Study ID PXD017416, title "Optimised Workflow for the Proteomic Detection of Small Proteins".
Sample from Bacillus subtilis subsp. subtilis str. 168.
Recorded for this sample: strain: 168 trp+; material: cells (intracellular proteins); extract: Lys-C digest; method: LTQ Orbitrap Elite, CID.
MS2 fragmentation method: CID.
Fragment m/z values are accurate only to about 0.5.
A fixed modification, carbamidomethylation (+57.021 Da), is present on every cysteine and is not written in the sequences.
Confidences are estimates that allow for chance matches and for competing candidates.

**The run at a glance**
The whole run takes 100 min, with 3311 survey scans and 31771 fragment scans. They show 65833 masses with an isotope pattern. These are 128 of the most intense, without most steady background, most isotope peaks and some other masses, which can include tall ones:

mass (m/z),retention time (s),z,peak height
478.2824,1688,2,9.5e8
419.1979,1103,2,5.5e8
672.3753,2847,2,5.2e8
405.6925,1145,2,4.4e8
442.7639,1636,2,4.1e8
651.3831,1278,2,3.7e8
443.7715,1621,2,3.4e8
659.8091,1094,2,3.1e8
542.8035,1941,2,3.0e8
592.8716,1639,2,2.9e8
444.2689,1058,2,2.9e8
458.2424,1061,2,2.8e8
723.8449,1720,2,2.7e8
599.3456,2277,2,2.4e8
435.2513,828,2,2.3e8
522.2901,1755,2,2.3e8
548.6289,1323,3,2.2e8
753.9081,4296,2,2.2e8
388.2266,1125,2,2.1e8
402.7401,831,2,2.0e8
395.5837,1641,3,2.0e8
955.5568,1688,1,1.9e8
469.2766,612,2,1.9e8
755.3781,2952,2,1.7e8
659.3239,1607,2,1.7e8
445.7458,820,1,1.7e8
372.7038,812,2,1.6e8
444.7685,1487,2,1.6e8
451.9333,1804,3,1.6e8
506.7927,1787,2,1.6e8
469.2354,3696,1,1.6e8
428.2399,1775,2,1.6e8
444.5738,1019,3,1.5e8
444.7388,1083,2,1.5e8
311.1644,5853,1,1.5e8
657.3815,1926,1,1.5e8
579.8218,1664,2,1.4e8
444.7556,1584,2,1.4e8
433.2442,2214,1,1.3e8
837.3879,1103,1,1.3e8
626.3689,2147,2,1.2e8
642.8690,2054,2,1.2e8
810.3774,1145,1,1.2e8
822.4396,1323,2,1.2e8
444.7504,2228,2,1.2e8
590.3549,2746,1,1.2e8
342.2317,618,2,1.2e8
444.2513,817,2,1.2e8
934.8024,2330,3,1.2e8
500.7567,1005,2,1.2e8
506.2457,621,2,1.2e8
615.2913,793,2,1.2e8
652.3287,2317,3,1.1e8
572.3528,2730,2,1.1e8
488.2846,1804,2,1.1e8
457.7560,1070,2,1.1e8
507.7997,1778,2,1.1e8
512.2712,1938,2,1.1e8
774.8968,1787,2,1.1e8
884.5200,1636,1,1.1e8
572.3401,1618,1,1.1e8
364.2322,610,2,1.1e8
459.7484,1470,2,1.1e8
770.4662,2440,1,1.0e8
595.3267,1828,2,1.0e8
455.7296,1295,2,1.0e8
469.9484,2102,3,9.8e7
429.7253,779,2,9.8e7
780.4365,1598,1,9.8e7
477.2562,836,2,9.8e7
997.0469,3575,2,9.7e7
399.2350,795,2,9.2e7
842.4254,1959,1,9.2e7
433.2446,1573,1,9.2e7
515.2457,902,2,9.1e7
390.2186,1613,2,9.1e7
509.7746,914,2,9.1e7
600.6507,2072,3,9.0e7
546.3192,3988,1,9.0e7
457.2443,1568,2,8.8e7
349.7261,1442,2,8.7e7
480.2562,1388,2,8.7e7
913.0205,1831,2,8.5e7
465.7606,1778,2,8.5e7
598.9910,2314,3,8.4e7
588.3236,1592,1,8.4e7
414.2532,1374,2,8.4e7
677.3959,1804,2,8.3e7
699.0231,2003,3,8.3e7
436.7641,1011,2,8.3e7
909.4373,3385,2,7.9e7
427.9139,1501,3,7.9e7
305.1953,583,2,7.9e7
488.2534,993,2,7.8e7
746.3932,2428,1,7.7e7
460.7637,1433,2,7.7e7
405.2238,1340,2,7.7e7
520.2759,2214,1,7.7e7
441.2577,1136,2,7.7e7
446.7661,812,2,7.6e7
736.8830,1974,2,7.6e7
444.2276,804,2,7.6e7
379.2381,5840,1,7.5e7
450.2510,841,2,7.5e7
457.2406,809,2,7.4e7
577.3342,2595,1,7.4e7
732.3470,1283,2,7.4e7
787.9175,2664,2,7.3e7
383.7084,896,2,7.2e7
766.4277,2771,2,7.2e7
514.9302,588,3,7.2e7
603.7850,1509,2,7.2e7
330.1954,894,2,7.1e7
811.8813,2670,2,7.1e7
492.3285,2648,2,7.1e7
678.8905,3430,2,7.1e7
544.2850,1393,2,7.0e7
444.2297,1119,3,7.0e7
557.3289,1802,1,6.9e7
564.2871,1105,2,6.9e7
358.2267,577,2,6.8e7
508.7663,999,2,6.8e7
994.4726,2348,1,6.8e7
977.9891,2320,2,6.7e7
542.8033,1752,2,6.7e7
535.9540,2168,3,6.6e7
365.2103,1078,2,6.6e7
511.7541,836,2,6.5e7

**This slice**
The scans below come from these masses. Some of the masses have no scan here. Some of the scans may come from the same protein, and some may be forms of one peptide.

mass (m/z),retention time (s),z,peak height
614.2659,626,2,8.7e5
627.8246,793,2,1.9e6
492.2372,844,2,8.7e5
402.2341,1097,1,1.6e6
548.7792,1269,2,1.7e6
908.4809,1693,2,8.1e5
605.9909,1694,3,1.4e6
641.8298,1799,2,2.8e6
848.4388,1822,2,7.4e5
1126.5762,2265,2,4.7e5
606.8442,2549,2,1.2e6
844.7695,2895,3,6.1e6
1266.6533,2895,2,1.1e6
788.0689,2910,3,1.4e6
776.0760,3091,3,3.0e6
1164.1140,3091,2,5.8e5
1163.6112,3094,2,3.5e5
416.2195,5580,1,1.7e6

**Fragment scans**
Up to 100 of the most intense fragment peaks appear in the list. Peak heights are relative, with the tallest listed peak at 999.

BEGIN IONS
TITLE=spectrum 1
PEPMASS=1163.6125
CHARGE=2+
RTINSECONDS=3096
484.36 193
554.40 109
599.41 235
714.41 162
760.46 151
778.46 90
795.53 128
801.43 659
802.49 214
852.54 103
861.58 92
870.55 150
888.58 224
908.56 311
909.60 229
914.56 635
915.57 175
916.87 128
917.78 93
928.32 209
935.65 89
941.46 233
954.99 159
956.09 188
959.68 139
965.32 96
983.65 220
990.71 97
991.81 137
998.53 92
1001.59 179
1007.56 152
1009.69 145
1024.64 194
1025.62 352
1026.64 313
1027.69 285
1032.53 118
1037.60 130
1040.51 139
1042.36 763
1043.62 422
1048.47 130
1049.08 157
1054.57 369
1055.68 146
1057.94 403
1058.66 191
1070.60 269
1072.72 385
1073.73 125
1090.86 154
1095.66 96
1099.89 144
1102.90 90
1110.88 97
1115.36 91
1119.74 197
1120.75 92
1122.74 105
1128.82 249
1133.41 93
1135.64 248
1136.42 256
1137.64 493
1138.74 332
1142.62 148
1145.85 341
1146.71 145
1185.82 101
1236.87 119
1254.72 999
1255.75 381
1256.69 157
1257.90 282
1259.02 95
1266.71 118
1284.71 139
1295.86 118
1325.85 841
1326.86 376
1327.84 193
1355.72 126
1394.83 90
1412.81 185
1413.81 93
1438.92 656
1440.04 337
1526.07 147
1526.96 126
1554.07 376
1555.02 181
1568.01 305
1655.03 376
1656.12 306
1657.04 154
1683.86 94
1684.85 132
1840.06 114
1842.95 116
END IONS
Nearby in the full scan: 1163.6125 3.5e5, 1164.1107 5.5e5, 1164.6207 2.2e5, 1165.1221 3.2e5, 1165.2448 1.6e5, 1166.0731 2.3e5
Ranked matches: {"LVGSDSLTDLAVLQISDDHVTK": "confident, 99%"}
Peak identities: 484.36 y4 | 599.41 y5 | 714.41 y6 | 801.43 y7 | 802.49 y7 isotope | 870.55 b9-H2O | 888.58 b9 | 914.56 y8 | 915.57 y8 isotope | 928.32 y17 2+ | 983.65 b10-H2O | 1001.59 b10 | 1024.64 y9-H2O | 1042.36 y9 | 1054.57 b11-H2O | 1055.68 b11-H2O isotope | 1057.94 y20 2+ | 1072.72 b11 | 1073.73 b11 isotope | 1254.72 y11 | 1255.75 y11 isotope | 1266.71 b13-H2O | 1284.71 b13 | 1325.85 y12 | 1326.86 y12 isotope | 1394.83 b14-H2O | 1412.81 b14 | 1413.81 b14 isotope | 1438.92 y13 | 1440.04 y13 isotope | 1526.07 b15 | 1526.96 b15 isotope | 1554.07 y14 | 1555.02 y14 isotope | 1655.03 y15 | 1656.12 y15 isotope | 1842.95 b18

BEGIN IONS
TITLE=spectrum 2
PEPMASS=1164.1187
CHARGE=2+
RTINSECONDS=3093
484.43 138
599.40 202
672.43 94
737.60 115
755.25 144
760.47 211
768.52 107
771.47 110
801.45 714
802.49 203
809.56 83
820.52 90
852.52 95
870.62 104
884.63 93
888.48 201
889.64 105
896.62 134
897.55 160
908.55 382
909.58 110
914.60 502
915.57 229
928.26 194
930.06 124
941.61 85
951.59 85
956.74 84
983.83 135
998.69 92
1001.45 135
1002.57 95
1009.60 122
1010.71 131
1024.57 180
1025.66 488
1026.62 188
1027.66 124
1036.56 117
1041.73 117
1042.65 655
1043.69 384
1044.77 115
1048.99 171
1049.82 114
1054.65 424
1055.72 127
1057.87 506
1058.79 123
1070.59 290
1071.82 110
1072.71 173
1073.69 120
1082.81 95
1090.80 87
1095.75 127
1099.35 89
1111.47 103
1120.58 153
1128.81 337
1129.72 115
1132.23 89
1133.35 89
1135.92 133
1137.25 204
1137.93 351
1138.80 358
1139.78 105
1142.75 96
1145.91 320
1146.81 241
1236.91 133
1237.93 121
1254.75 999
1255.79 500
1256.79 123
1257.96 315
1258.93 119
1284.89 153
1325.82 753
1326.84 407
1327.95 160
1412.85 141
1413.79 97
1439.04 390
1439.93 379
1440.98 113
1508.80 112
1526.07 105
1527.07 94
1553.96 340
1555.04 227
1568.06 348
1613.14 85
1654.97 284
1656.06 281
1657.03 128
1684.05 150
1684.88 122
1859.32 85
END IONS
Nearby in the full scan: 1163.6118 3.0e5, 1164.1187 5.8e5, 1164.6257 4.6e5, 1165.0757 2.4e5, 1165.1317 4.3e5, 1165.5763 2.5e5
Ranked matches: {"LVGSDSLTDLAVLQISDDHVTK picked at isotope +1": "confident, 99%"}
Peak identities: 484.43 y4 | 599.40 y5 | 672.43 b7 | 801.45 y7 | 802.49 y7 isotope | 870.62 b9-H2O | 884.63 y16 2+ | 888.48 b9 | 889.64 b9 isotope | 897.55 y8-NH3 | 914.60 y8 | 915.57 y8 isotope | 928.26 y17 2+ | 1024.57 y9-H2O | 1042.65 y9 | 1043.69 y9 isotope | 1054.65 b11-H2O | 1055.72 b11-H2O isotope | 1057.87 y20 2+ | 1072.71 b11 | 1073.69 b11 isotope | 1254.75 y11 | 1255.79 y11 isotope | 1284.89 b13 | 1325.82 y12 | 1326.84 y12 isotope | 1412.85 b14 | 1413.79 b14 isotope | 1439.04 y13 | 1439.93 y13 isotope | 1526.07 b15 | 1527.07 b15 isotope | 1553.96 y14 | 1555.04 y14 isotope | 1654.97 y15 | 1656.06 y15 isotope

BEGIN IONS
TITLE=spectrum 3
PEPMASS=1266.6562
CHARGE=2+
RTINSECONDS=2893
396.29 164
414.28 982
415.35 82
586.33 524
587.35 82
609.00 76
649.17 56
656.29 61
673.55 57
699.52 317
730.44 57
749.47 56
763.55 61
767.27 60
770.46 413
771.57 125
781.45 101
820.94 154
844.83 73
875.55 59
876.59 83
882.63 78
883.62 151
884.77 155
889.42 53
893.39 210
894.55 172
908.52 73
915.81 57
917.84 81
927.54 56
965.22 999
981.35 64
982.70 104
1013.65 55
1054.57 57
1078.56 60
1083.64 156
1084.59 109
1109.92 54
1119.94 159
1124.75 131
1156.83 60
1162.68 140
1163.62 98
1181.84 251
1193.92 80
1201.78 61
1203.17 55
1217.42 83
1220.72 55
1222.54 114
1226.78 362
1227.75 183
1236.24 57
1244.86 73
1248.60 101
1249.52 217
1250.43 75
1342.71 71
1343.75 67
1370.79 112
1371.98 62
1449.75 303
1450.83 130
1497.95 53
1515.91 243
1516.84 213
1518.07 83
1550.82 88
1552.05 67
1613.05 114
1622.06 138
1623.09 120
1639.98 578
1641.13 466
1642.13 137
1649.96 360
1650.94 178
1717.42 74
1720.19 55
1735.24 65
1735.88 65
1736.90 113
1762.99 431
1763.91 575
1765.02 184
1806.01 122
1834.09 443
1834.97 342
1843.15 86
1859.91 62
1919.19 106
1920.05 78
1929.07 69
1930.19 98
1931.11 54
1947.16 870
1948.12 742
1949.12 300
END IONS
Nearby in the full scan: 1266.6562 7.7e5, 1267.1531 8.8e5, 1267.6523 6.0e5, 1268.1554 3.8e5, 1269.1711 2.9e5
Ranked matches: {"VANFGDSSDLRTGETVIAIGDPLGK": "confident, 99%"}
Peak identities: 396.29 y4-H2O | 414.28 y4 | 586.33 y6 | 673.55 b7-H2O | 699.52 y7 | 770.46 y8 | 771.57 y8 isotope | 820.94 y16 2+ | 875.55 b9-H2O | 876.59 b9-NH3 | 883.62 y9 | 893.39 b9 | 965.22 y19 2+ | 982.70 y10 | 1083.64 y11 | 1084.59 y11 isotope | 1124.75 y22 2+ | 1162.68 b11 | 1163.62 b11 isotope | 1181.84 y23 2+ | 1217.42 y24 2+ | 1370.79 y14 | 1371.98 y14 isotope | 1449.75 b14 | 1450.83 b14 isotope | 1550.82 b15 | 1639.98 y16 | 1641.13 y16 isotope | 1649.96 b16 | 1650.94 b16 isotope | 1762.99 b17 | 1763.91 b17 isotope | 1806.01 a18 | 1834.09 b18 | 1834.97 b18 isotope | 1947.16 b19 | 1948.12 b19 isotope

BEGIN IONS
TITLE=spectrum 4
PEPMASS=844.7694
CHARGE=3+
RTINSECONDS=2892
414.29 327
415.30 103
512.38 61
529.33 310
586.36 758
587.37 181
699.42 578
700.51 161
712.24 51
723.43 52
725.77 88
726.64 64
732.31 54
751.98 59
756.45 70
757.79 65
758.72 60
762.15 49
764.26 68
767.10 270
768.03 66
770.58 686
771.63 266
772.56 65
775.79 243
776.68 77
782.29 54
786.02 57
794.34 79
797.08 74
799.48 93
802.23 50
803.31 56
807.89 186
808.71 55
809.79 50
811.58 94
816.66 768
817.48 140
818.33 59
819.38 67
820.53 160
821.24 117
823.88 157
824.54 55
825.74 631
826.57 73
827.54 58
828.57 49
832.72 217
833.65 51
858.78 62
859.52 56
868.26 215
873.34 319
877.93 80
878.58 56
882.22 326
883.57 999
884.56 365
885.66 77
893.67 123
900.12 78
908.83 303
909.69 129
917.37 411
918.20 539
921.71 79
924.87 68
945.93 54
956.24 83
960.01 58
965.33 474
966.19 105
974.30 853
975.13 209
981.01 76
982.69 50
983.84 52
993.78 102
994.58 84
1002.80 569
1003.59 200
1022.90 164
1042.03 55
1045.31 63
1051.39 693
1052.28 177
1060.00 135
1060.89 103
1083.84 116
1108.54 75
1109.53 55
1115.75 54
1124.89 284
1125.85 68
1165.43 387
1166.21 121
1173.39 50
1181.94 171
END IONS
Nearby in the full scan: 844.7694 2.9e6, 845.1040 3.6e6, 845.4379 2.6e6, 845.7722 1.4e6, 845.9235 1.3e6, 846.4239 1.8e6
Same neutral mass as scan 3, at another charge and at about the same time. The peaks in common include that scan's y7, y8, y9, y10, y16 2+, y19 2+, y22 2+ and y23 2+.
Ranked matches: {"VANFGDSSDLRTGETVIAIGDPLGK": "confident, 99%"}
Peak identities: 414.29 y4 | 415.30 y4 isotope | 529.33 y5 | 586.36 y6 | 587.37 y6 isotope | 699.42 y7 | 700.51 y7 isotope | 725.77 b14 2+ | 767.10 b15-H2O 2+ | 770.58 y8 | 771.63 y8 isotope | 775.79 b15 2+ | 820.53 y16 2+ | 825.74 b16 2+ | 882.22 b17 2+ | 883.57 y9 | 884.56 y9 isotope | 917.37 b18 2+ | 921.71 y18 2+ | 956.24 y19-H2O 2+ | 965.33 y19 2+ | 974.30 b19 2+ | 982.69 y10 | 1002.80 b20 2+ | 1022.90 y20 2+ | 1051.39 y21 2+ | 1060.00 b21 2+ | 1108.54 b22 2+ | 1124.89 y22 2+ | 1165.43 b23 2+ | 1181.94 y23 2+

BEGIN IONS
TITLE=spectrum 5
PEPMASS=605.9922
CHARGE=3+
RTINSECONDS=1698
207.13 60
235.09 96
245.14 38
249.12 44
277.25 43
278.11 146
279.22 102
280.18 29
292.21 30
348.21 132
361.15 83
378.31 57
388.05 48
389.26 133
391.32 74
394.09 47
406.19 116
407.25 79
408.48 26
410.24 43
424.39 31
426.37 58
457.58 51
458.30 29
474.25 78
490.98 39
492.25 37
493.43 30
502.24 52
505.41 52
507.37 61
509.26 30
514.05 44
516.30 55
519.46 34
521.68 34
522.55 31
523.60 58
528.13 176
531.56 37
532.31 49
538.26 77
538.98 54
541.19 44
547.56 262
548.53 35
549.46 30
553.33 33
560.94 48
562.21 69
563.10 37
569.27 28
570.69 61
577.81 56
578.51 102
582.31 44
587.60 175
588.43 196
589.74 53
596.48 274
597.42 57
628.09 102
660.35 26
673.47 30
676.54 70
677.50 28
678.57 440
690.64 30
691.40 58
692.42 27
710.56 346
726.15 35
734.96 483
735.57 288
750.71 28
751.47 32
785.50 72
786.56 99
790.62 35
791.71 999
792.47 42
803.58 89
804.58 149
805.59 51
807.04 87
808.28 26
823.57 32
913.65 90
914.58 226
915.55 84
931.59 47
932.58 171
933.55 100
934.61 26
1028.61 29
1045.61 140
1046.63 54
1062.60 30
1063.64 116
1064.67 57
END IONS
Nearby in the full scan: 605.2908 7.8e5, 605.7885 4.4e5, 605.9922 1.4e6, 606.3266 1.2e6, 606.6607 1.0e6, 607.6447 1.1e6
Ranked matches: {"AYIITNNHVVEGASSLK": "confident, 99%"}
Peak identities: 207.13 a2 | 235.09 b2 | 348.21 b3 | 528.13 y15 3+ | 628.09 y12 2+ or b11 2+ | 678.57 y13 2+ | 691.40 y7 | 692.42 y7 isotope | 734.96 y14 2+ | 735.57 b14 2+ | 791.71 y15 2+

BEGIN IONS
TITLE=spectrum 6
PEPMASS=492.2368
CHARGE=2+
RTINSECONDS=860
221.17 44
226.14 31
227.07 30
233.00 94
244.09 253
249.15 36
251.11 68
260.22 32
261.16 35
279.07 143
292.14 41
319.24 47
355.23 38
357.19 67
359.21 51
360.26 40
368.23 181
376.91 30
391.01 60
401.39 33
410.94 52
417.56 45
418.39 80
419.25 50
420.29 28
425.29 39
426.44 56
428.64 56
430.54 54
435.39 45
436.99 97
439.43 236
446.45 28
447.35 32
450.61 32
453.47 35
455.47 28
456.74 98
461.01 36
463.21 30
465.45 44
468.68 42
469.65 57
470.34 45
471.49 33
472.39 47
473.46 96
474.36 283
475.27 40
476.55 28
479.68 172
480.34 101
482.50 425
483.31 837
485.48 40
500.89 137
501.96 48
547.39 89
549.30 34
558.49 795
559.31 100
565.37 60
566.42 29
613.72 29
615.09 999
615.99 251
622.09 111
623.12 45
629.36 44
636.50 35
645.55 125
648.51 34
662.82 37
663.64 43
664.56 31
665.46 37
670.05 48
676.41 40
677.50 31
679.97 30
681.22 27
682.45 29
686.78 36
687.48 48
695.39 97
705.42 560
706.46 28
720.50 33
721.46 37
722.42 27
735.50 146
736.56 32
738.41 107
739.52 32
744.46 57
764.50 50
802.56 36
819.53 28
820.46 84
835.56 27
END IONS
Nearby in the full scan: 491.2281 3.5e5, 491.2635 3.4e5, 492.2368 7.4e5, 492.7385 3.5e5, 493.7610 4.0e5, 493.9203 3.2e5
Ranked matches: {"YDGTEVTAK": "confident, 99%"}
Peak identities: 251.11 a2 | 261.16 b2-H2O | 279.07 b2 | 319.24 y3 | 436.99 b4 | 483.31 precursor-H2O 2+ | 547.39 y5 | 705.42 y7 | 706.46 y7 isotope | 820.46 y8

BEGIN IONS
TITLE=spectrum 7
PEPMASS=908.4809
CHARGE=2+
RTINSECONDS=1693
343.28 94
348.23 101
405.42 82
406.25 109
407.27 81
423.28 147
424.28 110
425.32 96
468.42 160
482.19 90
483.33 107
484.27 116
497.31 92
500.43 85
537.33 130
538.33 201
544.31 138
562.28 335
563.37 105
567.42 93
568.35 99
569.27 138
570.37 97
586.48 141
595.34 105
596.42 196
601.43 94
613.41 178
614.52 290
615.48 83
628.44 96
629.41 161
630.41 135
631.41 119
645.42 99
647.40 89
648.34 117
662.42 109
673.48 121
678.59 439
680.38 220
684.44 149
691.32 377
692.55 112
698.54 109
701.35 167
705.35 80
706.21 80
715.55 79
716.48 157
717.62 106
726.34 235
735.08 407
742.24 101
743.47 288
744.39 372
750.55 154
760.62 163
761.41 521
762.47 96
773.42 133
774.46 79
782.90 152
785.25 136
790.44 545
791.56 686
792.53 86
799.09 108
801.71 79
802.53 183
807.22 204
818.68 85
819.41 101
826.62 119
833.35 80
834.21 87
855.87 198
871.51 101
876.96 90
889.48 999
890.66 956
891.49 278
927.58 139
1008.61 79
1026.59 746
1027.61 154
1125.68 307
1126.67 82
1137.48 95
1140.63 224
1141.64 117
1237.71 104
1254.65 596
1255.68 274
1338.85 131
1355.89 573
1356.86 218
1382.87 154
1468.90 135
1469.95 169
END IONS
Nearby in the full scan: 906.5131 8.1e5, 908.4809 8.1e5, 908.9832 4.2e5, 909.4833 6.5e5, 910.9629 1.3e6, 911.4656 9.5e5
The same neutral mass as scan 5, at another charge and at about the same time. The peaks in common include scan 5's b3, y7, y13 2+, y14 2+ and y15 2+.
Ranked matches: {"AYIITNNHVVEGASSLK": "confident, 99%"}
Peak identities: 348.23 b3 | 544.31 b5-H2O or y6-H2O | 562.28 y6 | 563.37 y6 isotope | 648.34 a6 | 678.59 y13 2+ | 691.32 y7 | 735.08 y14 2+ | 773.42 b7-NH3 or y8-NH3 | 790.44 y8 or b7 | 791.56 y15 2+ | 871.51 y9-H2O | 889.48 y9 | 1026.59 y10 | 1027.61 y10 isotope | 1125.68 b10 | 1126.67 b10 isotope | 1140.63 y11 | 1141.64 y11 isotope | 1254.65 y12 | 1255.68 y12 isotope | 1355.89 y13 | 1356.86 y13 isotope | 1468.90 y14

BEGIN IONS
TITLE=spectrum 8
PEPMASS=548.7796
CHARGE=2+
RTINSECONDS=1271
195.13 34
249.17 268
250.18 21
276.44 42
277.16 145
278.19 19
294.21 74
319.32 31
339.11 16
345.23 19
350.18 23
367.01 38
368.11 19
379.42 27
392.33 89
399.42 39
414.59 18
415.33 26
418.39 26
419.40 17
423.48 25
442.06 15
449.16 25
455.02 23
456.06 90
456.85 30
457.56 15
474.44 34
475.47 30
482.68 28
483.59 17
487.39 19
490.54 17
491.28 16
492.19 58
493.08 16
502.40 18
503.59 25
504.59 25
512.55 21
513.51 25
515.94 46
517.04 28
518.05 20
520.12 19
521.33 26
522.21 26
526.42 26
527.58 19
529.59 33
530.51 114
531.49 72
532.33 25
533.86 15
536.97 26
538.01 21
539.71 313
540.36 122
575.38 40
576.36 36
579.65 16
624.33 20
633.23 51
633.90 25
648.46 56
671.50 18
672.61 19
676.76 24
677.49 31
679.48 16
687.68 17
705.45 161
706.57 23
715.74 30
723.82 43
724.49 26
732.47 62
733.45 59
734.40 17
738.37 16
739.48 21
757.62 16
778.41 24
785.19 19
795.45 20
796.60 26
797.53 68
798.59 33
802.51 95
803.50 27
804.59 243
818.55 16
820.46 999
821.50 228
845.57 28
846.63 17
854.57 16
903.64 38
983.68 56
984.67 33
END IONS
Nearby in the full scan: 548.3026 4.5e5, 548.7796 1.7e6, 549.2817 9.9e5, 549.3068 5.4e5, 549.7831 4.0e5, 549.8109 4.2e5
Compared with scan 6, the neutral mass is about 113.09 Da heavier. The peaks in common include scan 6's y3, y7 and y8. Shifted by that mass: that scan's b2 to 392.33 (b3 here).
Ranked matches: {"LYDGTEVTAK": "confident, 99%"}
Peak identities: 249.17 a2 | 277.16 b2 | 319.32 y3 | 392.33 b3 | 418.39 y4 | 539.71 precursor-H2O 2+ | 648.46 y6 | 705.45 y7 | 706.57 y7 isotope | 778.41 b7 | 802.51 y8-H2O | 820.46 y8 | 821.50 y8 isotope

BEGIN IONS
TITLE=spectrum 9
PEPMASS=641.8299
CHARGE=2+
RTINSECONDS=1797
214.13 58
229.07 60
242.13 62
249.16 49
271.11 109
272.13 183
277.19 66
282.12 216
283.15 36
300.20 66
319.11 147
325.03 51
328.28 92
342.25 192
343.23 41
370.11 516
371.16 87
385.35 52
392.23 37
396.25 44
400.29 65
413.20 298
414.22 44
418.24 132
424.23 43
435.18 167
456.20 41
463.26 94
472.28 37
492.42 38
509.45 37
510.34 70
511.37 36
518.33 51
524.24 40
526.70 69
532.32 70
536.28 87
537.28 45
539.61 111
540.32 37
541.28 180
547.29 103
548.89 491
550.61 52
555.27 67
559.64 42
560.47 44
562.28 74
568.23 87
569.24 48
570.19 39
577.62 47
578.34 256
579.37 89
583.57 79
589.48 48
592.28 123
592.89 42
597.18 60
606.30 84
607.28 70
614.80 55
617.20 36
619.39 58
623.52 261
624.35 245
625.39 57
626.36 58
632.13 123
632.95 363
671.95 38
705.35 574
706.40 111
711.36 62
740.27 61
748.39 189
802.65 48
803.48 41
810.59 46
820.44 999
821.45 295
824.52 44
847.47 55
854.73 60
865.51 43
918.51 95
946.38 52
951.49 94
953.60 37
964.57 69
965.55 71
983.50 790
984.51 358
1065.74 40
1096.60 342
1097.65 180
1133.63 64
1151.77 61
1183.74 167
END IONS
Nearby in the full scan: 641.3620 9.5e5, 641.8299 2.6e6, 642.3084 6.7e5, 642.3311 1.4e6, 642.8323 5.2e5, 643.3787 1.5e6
Relative to scan 8, this peptide measures about 186.10 Da heavier. The peaks in common include scan 8's y3, y4, y7 and y8. Moved by the same mass: scan 8's b2 to 463.26 (b4 here), b3 to 578.34 (b5 here), b7 to 964.57 (b9 here).
Ranked matches: {"VSLYDGTEVTAK": "confident, 99%"}
Peak identities: 272.13 a3 | 282.12 b3-H2O | 300.20 b3 | 319.11 y3 | 400.29 y4-H2O | 418.24 y4 | 463.26 b4 | 547.29 y5 | 548.89 y10 2+ | 578.34 b5 | 579.37 b5 isotope | 592.28 y11 2+ | 632.95 precursor-H2O 2+ | 705.35 y7 | 706.40 y7 isotope | 820.44 y8 | 821.45 y8 isotope | 847.47 b8-H2O | 865.51 b8 | 946.38 b9-H2O | 964.57 b9 | 965.55 y9-H2O | 983.50 y9 | 984.51 y9 isotope | 1096.60 y10 | 1097.65 y10 isotope | 1183.74 y11

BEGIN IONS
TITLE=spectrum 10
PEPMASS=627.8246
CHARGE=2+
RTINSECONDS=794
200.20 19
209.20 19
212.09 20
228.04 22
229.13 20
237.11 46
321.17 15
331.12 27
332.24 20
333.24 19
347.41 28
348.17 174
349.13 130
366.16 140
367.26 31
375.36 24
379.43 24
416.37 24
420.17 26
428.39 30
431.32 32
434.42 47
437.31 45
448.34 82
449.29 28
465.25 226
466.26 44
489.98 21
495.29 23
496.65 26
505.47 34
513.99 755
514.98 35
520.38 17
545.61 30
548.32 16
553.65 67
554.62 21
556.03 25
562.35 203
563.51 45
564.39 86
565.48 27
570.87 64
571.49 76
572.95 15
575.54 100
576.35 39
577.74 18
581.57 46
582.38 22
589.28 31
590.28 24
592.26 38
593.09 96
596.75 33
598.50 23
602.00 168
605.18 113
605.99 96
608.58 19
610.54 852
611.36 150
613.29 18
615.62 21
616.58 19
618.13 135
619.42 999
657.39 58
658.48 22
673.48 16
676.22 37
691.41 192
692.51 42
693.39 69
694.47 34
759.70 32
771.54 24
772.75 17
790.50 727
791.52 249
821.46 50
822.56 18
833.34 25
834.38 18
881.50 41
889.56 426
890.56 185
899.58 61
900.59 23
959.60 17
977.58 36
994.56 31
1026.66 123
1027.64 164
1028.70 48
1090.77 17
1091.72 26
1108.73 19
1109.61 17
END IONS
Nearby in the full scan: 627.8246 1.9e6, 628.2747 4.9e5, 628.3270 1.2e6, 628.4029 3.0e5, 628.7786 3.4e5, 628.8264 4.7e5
Compared with scan 7, this peptide measures about 561.31 Da lighter. Recurring here: scan 7's y6, y7, y9 and y10. Moved by the same mass: scan 7's b10 to 564.39 (b5 here).
Ranked matches: {"NNHVVEGASSLK": "confident, 99%"}
Peak identities: 212.09 b2-NH3 | 348.17 b3-H2O | 366.16 b3 | 367.26 b3 isotope | 416.37 y4-H2O | 434.42 y4 | 437.31 a4 | 448.34 b4-NH3 | 449.29 b4-NH3 isotope | 465.25 b4 | 466.26 b4 isotope | 513.99 y10 2+ | 562.35 y6 | 563.51 y6 isotope | 564.39 b5 | 565.48 b5 isotope | 570.87 y11 2+ | 691.41 y7 | 692.51 y7 isotope | 693.39 b6 | 694.47 b6 isotope | 790.50 y8 | 791.52 y8 isotope | 821.46 b8 | 822.56 b8 isotope | 889.56 y9 | 890.56 y9 isotope | 977.58 b10-H2O | 1026.66 y10

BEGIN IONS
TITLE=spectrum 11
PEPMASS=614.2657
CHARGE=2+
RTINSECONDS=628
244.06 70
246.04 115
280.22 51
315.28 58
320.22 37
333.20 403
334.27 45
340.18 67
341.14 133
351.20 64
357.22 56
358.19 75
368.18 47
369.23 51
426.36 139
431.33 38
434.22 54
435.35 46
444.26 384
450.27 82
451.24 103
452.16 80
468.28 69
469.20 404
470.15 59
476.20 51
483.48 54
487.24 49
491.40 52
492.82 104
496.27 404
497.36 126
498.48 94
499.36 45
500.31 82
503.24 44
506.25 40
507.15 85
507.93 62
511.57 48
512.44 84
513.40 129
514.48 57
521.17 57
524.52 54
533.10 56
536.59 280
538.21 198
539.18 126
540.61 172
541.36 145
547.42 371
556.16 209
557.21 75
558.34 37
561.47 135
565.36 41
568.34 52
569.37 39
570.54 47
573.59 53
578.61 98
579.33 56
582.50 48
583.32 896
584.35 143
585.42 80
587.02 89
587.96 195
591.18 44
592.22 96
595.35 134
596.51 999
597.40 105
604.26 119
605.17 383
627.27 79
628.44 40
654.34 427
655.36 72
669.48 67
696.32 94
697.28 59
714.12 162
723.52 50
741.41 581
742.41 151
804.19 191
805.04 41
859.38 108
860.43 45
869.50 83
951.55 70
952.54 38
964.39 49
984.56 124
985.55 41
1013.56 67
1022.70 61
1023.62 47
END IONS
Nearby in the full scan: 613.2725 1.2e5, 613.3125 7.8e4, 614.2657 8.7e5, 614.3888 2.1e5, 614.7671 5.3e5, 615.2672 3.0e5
Ranked matches: {"ENDQSASYSAR": "confident, 99%"}
Peak identities: 244.06 b2 | 246.04 y2 | 315.28 y3-H2O | 333.20 y3 | 341.14 b3-H2O | 469.20 b4-H2O | 487.24 b4 | 492.82 y9 2+ | 496.27 y4 | 497.36 y4 isotope | 556.16 b5-H2O | 565.36 y5-H2O | 583.32 y5 | 584.35 y5 isotope | 605.17 precursor-H2O 2+ | 627.27 b6-H2O | 628.44 b6-H2O isotope | 654.34 y6 | 655.36 y6 isotope | 741.41 y7 | 742.41 y7 isotope | 869.50 y8 | 964.39 b9-H2O | 984.56 y9 | 985.55 y9 isotope

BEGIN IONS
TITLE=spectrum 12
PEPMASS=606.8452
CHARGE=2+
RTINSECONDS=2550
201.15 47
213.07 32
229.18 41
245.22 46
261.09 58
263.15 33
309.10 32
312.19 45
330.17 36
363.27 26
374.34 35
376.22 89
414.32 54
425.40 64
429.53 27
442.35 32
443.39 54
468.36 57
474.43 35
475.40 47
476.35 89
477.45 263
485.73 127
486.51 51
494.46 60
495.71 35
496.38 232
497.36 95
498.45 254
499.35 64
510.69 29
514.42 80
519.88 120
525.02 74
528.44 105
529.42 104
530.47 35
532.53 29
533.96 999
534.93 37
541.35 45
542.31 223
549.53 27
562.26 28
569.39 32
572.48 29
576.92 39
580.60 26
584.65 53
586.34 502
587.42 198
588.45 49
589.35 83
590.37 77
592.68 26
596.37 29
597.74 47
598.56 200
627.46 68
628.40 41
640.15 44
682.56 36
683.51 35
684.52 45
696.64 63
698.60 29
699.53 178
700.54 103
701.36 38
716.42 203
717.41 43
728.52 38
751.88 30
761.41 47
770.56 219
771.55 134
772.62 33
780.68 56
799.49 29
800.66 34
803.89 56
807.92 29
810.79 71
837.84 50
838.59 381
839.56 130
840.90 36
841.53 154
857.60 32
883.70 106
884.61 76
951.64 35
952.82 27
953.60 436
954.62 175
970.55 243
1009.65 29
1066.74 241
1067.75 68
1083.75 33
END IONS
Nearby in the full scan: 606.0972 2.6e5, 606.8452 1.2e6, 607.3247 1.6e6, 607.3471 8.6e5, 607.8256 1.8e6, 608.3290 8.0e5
Compared with scan 4, the neutral mass is about 1319.61 Da lighter. The peaks in common include scan 4's y4, y5, y6, y7, y8 and y9.
Ranked matches: {"ETVIAIGDPLGK": "confident, 99%"}
Peak identities: 312.19 b3-H2O | 414.32 y4 | 425.40 b4-H2O | 443.39 b4 | 496.38 b5-H2O | 497.36 b5-H2O isotope | 514.42 b5 | 529.42 y5 | 530.47 y5 isotope | 569.39 y6-NH3 | 586.34 y6 | 587.42 y6 isotope | 627.46 b6 | 684.52 b7 | 699.53 y7 | 700.54 y7 isotope | 770.56 y8 | 771.55 y8 isotope | 799.49 b8 | 883.70 y9 | 884.61 y9 isotope | 1009.65 b10 | 1066.74 b11 or y11-NH3 | 1083.75 y11

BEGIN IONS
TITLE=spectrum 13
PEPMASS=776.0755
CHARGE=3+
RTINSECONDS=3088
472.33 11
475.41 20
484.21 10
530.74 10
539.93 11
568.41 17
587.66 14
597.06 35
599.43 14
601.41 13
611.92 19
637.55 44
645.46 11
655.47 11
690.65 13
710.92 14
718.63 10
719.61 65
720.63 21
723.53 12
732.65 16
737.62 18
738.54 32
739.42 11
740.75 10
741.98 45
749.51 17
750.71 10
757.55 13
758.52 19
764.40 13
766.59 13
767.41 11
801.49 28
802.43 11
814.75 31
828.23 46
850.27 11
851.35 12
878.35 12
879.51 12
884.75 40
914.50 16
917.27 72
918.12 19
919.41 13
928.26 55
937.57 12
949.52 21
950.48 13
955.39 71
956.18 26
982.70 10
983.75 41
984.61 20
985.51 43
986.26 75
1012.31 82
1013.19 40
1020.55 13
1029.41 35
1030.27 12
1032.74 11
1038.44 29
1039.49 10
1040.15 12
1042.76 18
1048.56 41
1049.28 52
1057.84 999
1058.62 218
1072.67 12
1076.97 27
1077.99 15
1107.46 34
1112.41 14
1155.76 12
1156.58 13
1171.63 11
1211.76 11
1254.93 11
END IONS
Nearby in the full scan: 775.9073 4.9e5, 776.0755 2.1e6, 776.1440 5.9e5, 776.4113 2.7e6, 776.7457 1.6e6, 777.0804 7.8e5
Same neutral mass as scan 1, at another charge and at about the same time. Recurring here: scan 1's y7, y17 2+ and y20 2+.
Ranked matches: {"LVGSDSLTDLAVLQISDDHVTK": "confident, 99%"}
Peak identities: 738.54 y21 3+ | 801.49 y7 | 802.43 y7 isotope | 828.23 y15 2+ | 884.75 y16 2+ | 928.26 y17 2+ | 985.51 y18 2+ | 1048.56 y20-H2O 2+ | 1057.84 y20 2+

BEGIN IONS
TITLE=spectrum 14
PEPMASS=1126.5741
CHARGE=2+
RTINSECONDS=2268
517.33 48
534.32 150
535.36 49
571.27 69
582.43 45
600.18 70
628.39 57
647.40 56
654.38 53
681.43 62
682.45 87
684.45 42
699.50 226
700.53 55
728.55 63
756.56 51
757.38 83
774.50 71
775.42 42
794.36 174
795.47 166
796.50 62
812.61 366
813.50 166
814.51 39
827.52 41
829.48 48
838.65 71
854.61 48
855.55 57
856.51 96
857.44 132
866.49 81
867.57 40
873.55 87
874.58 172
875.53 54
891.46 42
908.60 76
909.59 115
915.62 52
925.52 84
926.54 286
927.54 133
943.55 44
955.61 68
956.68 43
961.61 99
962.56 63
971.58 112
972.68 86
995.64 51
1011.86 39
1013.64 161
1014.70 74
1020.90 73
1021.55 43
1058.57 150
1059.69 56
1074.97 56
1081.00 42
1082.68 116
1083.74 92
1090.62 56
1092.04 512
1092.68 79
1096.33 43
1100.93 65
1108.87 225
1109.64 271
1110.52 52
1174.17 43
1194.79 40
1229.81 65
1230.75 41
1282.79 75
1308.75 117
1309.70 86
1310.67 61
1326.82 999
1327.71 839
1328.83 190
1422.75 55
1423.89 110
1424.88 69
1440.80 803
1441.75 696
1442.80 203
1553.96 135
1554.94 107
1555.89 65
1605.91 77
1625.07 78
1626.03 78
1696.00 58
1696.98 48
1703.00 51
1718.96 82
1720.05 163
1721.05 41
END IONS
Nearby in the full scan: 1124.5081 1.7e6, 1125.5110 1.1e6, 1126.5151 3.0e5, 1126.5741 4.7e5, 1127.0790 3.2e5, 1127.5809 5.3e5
Ranked matches: {"VIQTDAAINPGNSGGPLLNTDGK": "confident, 99%"}
Peak identities: 517.33 y5-NH3 | 534.32 y5 | 535.36 y5 isotope | 628.39 b6 | 647.40 y6 | 681.43 b7-H2O | 682.45 b7-NH3 | 699.50 b7 | 700.53 b7 isotope | 794.36 b8-H2O | 812.61 b8 | 813.50 b8 isotope | 857.44 y8 | 908.60 b9-H2O | 909.59 b9-NH3 | 926.54 b9 | 927.54 b9 isotope | 971.58 y10 | 972.68 y10 isotope | 995.64 a10 | 1058.57 y11 | 1059.69 y11 isotope | 1194.79 b12 | 1229.81 y13 | 1230.75 y13 isotope | 1308.75 y14-H2O | 1309.70 y14-H2O isotope | 1326.82 y14 | 1327.71 y14 isotope | 1422.75 y15-H2O | 1440.80 y15 | 1441.75 y15 isotope | 1553.96 y16 | 1554.94 y16 isotope | 1605.91 b17 | 1696.00 y18 | 1696.98 y18 isotope | 1718.96 b18

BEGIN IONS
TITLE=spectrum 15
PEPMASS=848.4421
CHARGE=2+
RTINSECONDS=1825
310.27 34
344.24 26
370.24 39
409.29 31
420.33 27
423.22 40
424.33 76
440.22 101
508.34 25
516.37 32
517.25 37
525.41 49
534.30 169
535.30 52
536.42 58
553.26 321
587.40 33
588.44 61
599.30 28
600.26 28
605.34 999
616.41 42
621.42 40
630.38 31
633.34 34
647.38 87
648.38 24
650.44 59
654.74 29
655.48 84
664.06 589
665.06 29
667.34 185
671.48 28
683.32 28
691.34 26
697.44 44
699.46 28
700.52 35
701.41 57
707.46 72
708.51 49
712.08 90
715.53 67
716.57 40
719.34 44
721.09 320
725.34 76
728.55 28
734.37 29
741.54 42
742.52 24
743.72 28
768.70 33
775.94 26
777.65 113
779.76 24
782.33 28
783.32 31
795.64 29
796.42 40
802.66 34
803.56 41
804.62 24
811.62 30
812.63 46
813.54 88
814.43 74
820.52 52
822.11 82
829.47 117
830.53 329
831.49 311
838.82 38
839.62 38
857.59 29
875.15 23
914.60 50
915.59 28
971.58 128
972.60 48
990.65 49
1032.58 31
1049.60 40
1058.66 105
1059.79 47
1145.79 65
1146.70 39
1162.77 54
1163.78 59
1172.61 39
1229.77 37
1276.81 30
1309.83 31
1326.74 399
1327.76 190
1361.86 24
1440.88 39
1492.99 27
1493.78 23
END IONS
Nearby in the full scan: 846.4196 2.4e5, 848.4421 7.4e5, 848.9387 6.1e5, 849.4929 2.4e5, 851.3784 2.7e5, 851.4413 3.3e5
Relative to scan 14, the neutral mass is about 556.26 Da lighter. Shared peaks include that scan's y5, y6, y8, y10, y11 and y14. Shifted by that mass: scan 14's b9 to 370.24 (b4 here), b17 to 1049.60 (b12 here), b18 to 1162.77 (b13 here).
Ranked matches: {"AAINPGNSGGPLLNTDGK": "probable, 90%"}
Peak identities: 370.24 b4 | 420.33 y4 | 516.37 y5-H2O | 517.25 y5-NH3 | 534.30 y5 | 535.30 y5 isotope | 621.42 b7-NH3 | 630.38 y6-NH3 | 647.38 y6 | 648.38 y6 isotope | 664.06 y14 2+ | 697.44 a8 | 707.46 b8-H2O | 712.08 y15-H2O 2+ | 721.09 y15 2+ | 725.34 b8 | 777.65 y16 2+ | 782.33 b9 | 857.59 y8 | 914.60 y9 | 915.59 y9 isotope | 971.58 y10 | 972.60 y10 isotope | 1032.58 b12-NH3 | 1049.60 b12 | 1058.66 y11 | 1059.79 y11 isotope | 1162.77 b13 | 1172.61 y12 | 1276.81 b14 | 1326.74 y14 | 1327.76 y14 isotope

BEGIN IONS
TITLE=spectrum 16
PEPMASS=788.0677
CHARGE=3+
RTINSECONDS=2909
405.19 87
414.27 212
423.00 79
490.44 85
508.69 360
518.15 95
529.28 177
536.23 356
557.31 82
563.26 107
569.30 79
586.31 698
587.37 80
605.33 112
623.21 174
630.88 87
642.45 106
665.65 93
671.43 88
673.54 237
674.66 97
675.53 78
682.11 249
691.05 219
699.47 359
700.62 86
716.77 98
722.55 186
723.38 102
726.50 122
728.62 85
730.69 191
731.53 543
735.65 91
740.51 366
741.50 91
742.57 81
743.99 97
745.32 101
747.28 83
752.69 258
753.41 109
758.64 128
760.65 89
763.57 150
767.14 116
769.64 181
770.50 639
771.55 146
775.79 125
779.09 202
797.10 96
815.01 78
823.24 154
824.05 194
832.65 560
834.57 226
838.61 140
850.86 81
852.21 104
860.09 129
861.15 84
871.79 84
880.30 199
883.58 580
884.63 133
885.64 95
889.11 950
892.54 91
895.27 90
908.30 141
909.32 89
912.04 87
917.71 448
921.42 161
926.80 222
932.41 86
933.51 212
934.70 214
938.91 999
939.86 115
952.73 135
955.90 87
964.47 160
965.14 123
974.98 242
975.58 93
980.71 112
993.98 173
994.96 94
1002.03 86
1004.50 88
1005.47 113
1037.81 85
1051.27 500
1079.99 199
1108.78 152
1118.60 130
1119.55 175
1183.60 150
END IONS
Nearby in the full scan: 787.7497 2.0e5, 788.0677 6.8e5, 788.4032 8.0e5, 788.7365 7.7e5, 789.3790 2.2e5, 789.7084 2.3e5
Compared with scan 4, this peptide measures about 170.11 Da lighter. Recurring here: scan 4's y4, y5, y6, y7, y8, y9, y19 2+ and y21 2+. Shifted by that mass, divided by the ion's charge: scan 4's b15 2+ to 691.05 (b13 2+ here), b16 2+ to 740.51 (b14 2+ here), b17 2+ to 797.10 (b15 2+ here), b18 2+ to 832.65 (b16 2+ here), b19 2+ to 889.11 (b17 2+ here).
Ranked matches: {"NFGDSSDLRTGETVIAIGDPLGK": "confident, 99%"}
Peak identities: 414.27 y4 | 529.28 y5 | 569.30 y6-NH3 | 586.31 y6 | 587.37 y6 isotope | 691.05 b13 2+ | 699.47 y7 | 700.62 y7 isotope | 731.53 b14-H2O 2+ | 740.51 b14 2+ | 753.41 y8-NH3 | 770.50 y8 | 771.55 y8 isotope | 797.10 b15 2+ | 832.65 b16 2+ | 883.58 y9 | 884.63 y9 isotope | 889.11 b17 2+ | 917.71 b18 2+ | 965.14 y19 2+ | 974.98 b19 2+ | 1051.27 y21 2+ | 1108.78 b22 2+

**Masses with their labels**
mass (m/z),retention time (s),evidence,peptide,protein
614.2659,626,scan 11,ENDQSASYSAR,htrA
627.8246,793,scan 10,NNHVVEGASSLK,htrA
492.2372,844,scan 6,YDGTEVTAK,htrA
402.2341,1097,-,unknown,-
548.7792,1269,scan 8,LYDGTEVTAK,htrA
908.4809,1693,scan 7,AYIITNNHVVEGASSLK,htrA
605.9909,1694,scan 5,AYIITNNHVVEGASSLK,htrA
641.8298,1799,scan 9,VSLYDGTEVTAK,htrA
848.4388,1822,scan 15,AAINPGNSGGPLLNTDGK,htrA
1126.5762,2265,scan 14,VIQTDAAINPGNSGGPLLNTDGK,htrA
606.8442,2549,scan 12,ETVIAIGDPLGK,htrA
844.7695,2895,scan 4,VANFGDSSDLRTGETVIAIGDPLGK,htrA
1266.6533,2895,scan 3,VANFGDSSDLRTGETVIAIGDPLGK,htrA
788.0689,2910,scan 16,NFGDSSDLRTGETVIAIGDPLGK,htrA
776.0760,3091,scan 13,LVGSDSLTDLAVLQISDDHVTK,htrA
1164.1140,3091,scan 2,LVGSDSLTDLAVLQISDDHVTK picked at isotope +1,htrA
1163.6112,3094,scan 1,LVGSDSLTDLAVLQISDDHVTK,htrA
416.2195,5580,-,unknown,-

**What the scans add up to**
- Scans 1, 2, 3, 4, 5, 6, 7, 8, 9, 10, 11, 12, 13, 14, 15 and 16: 12 peptides of Serine protease Do-like HtrA (htrA, O34358). These scans cover residues 22-32, 172-247 and 278-300 of its 449 residues.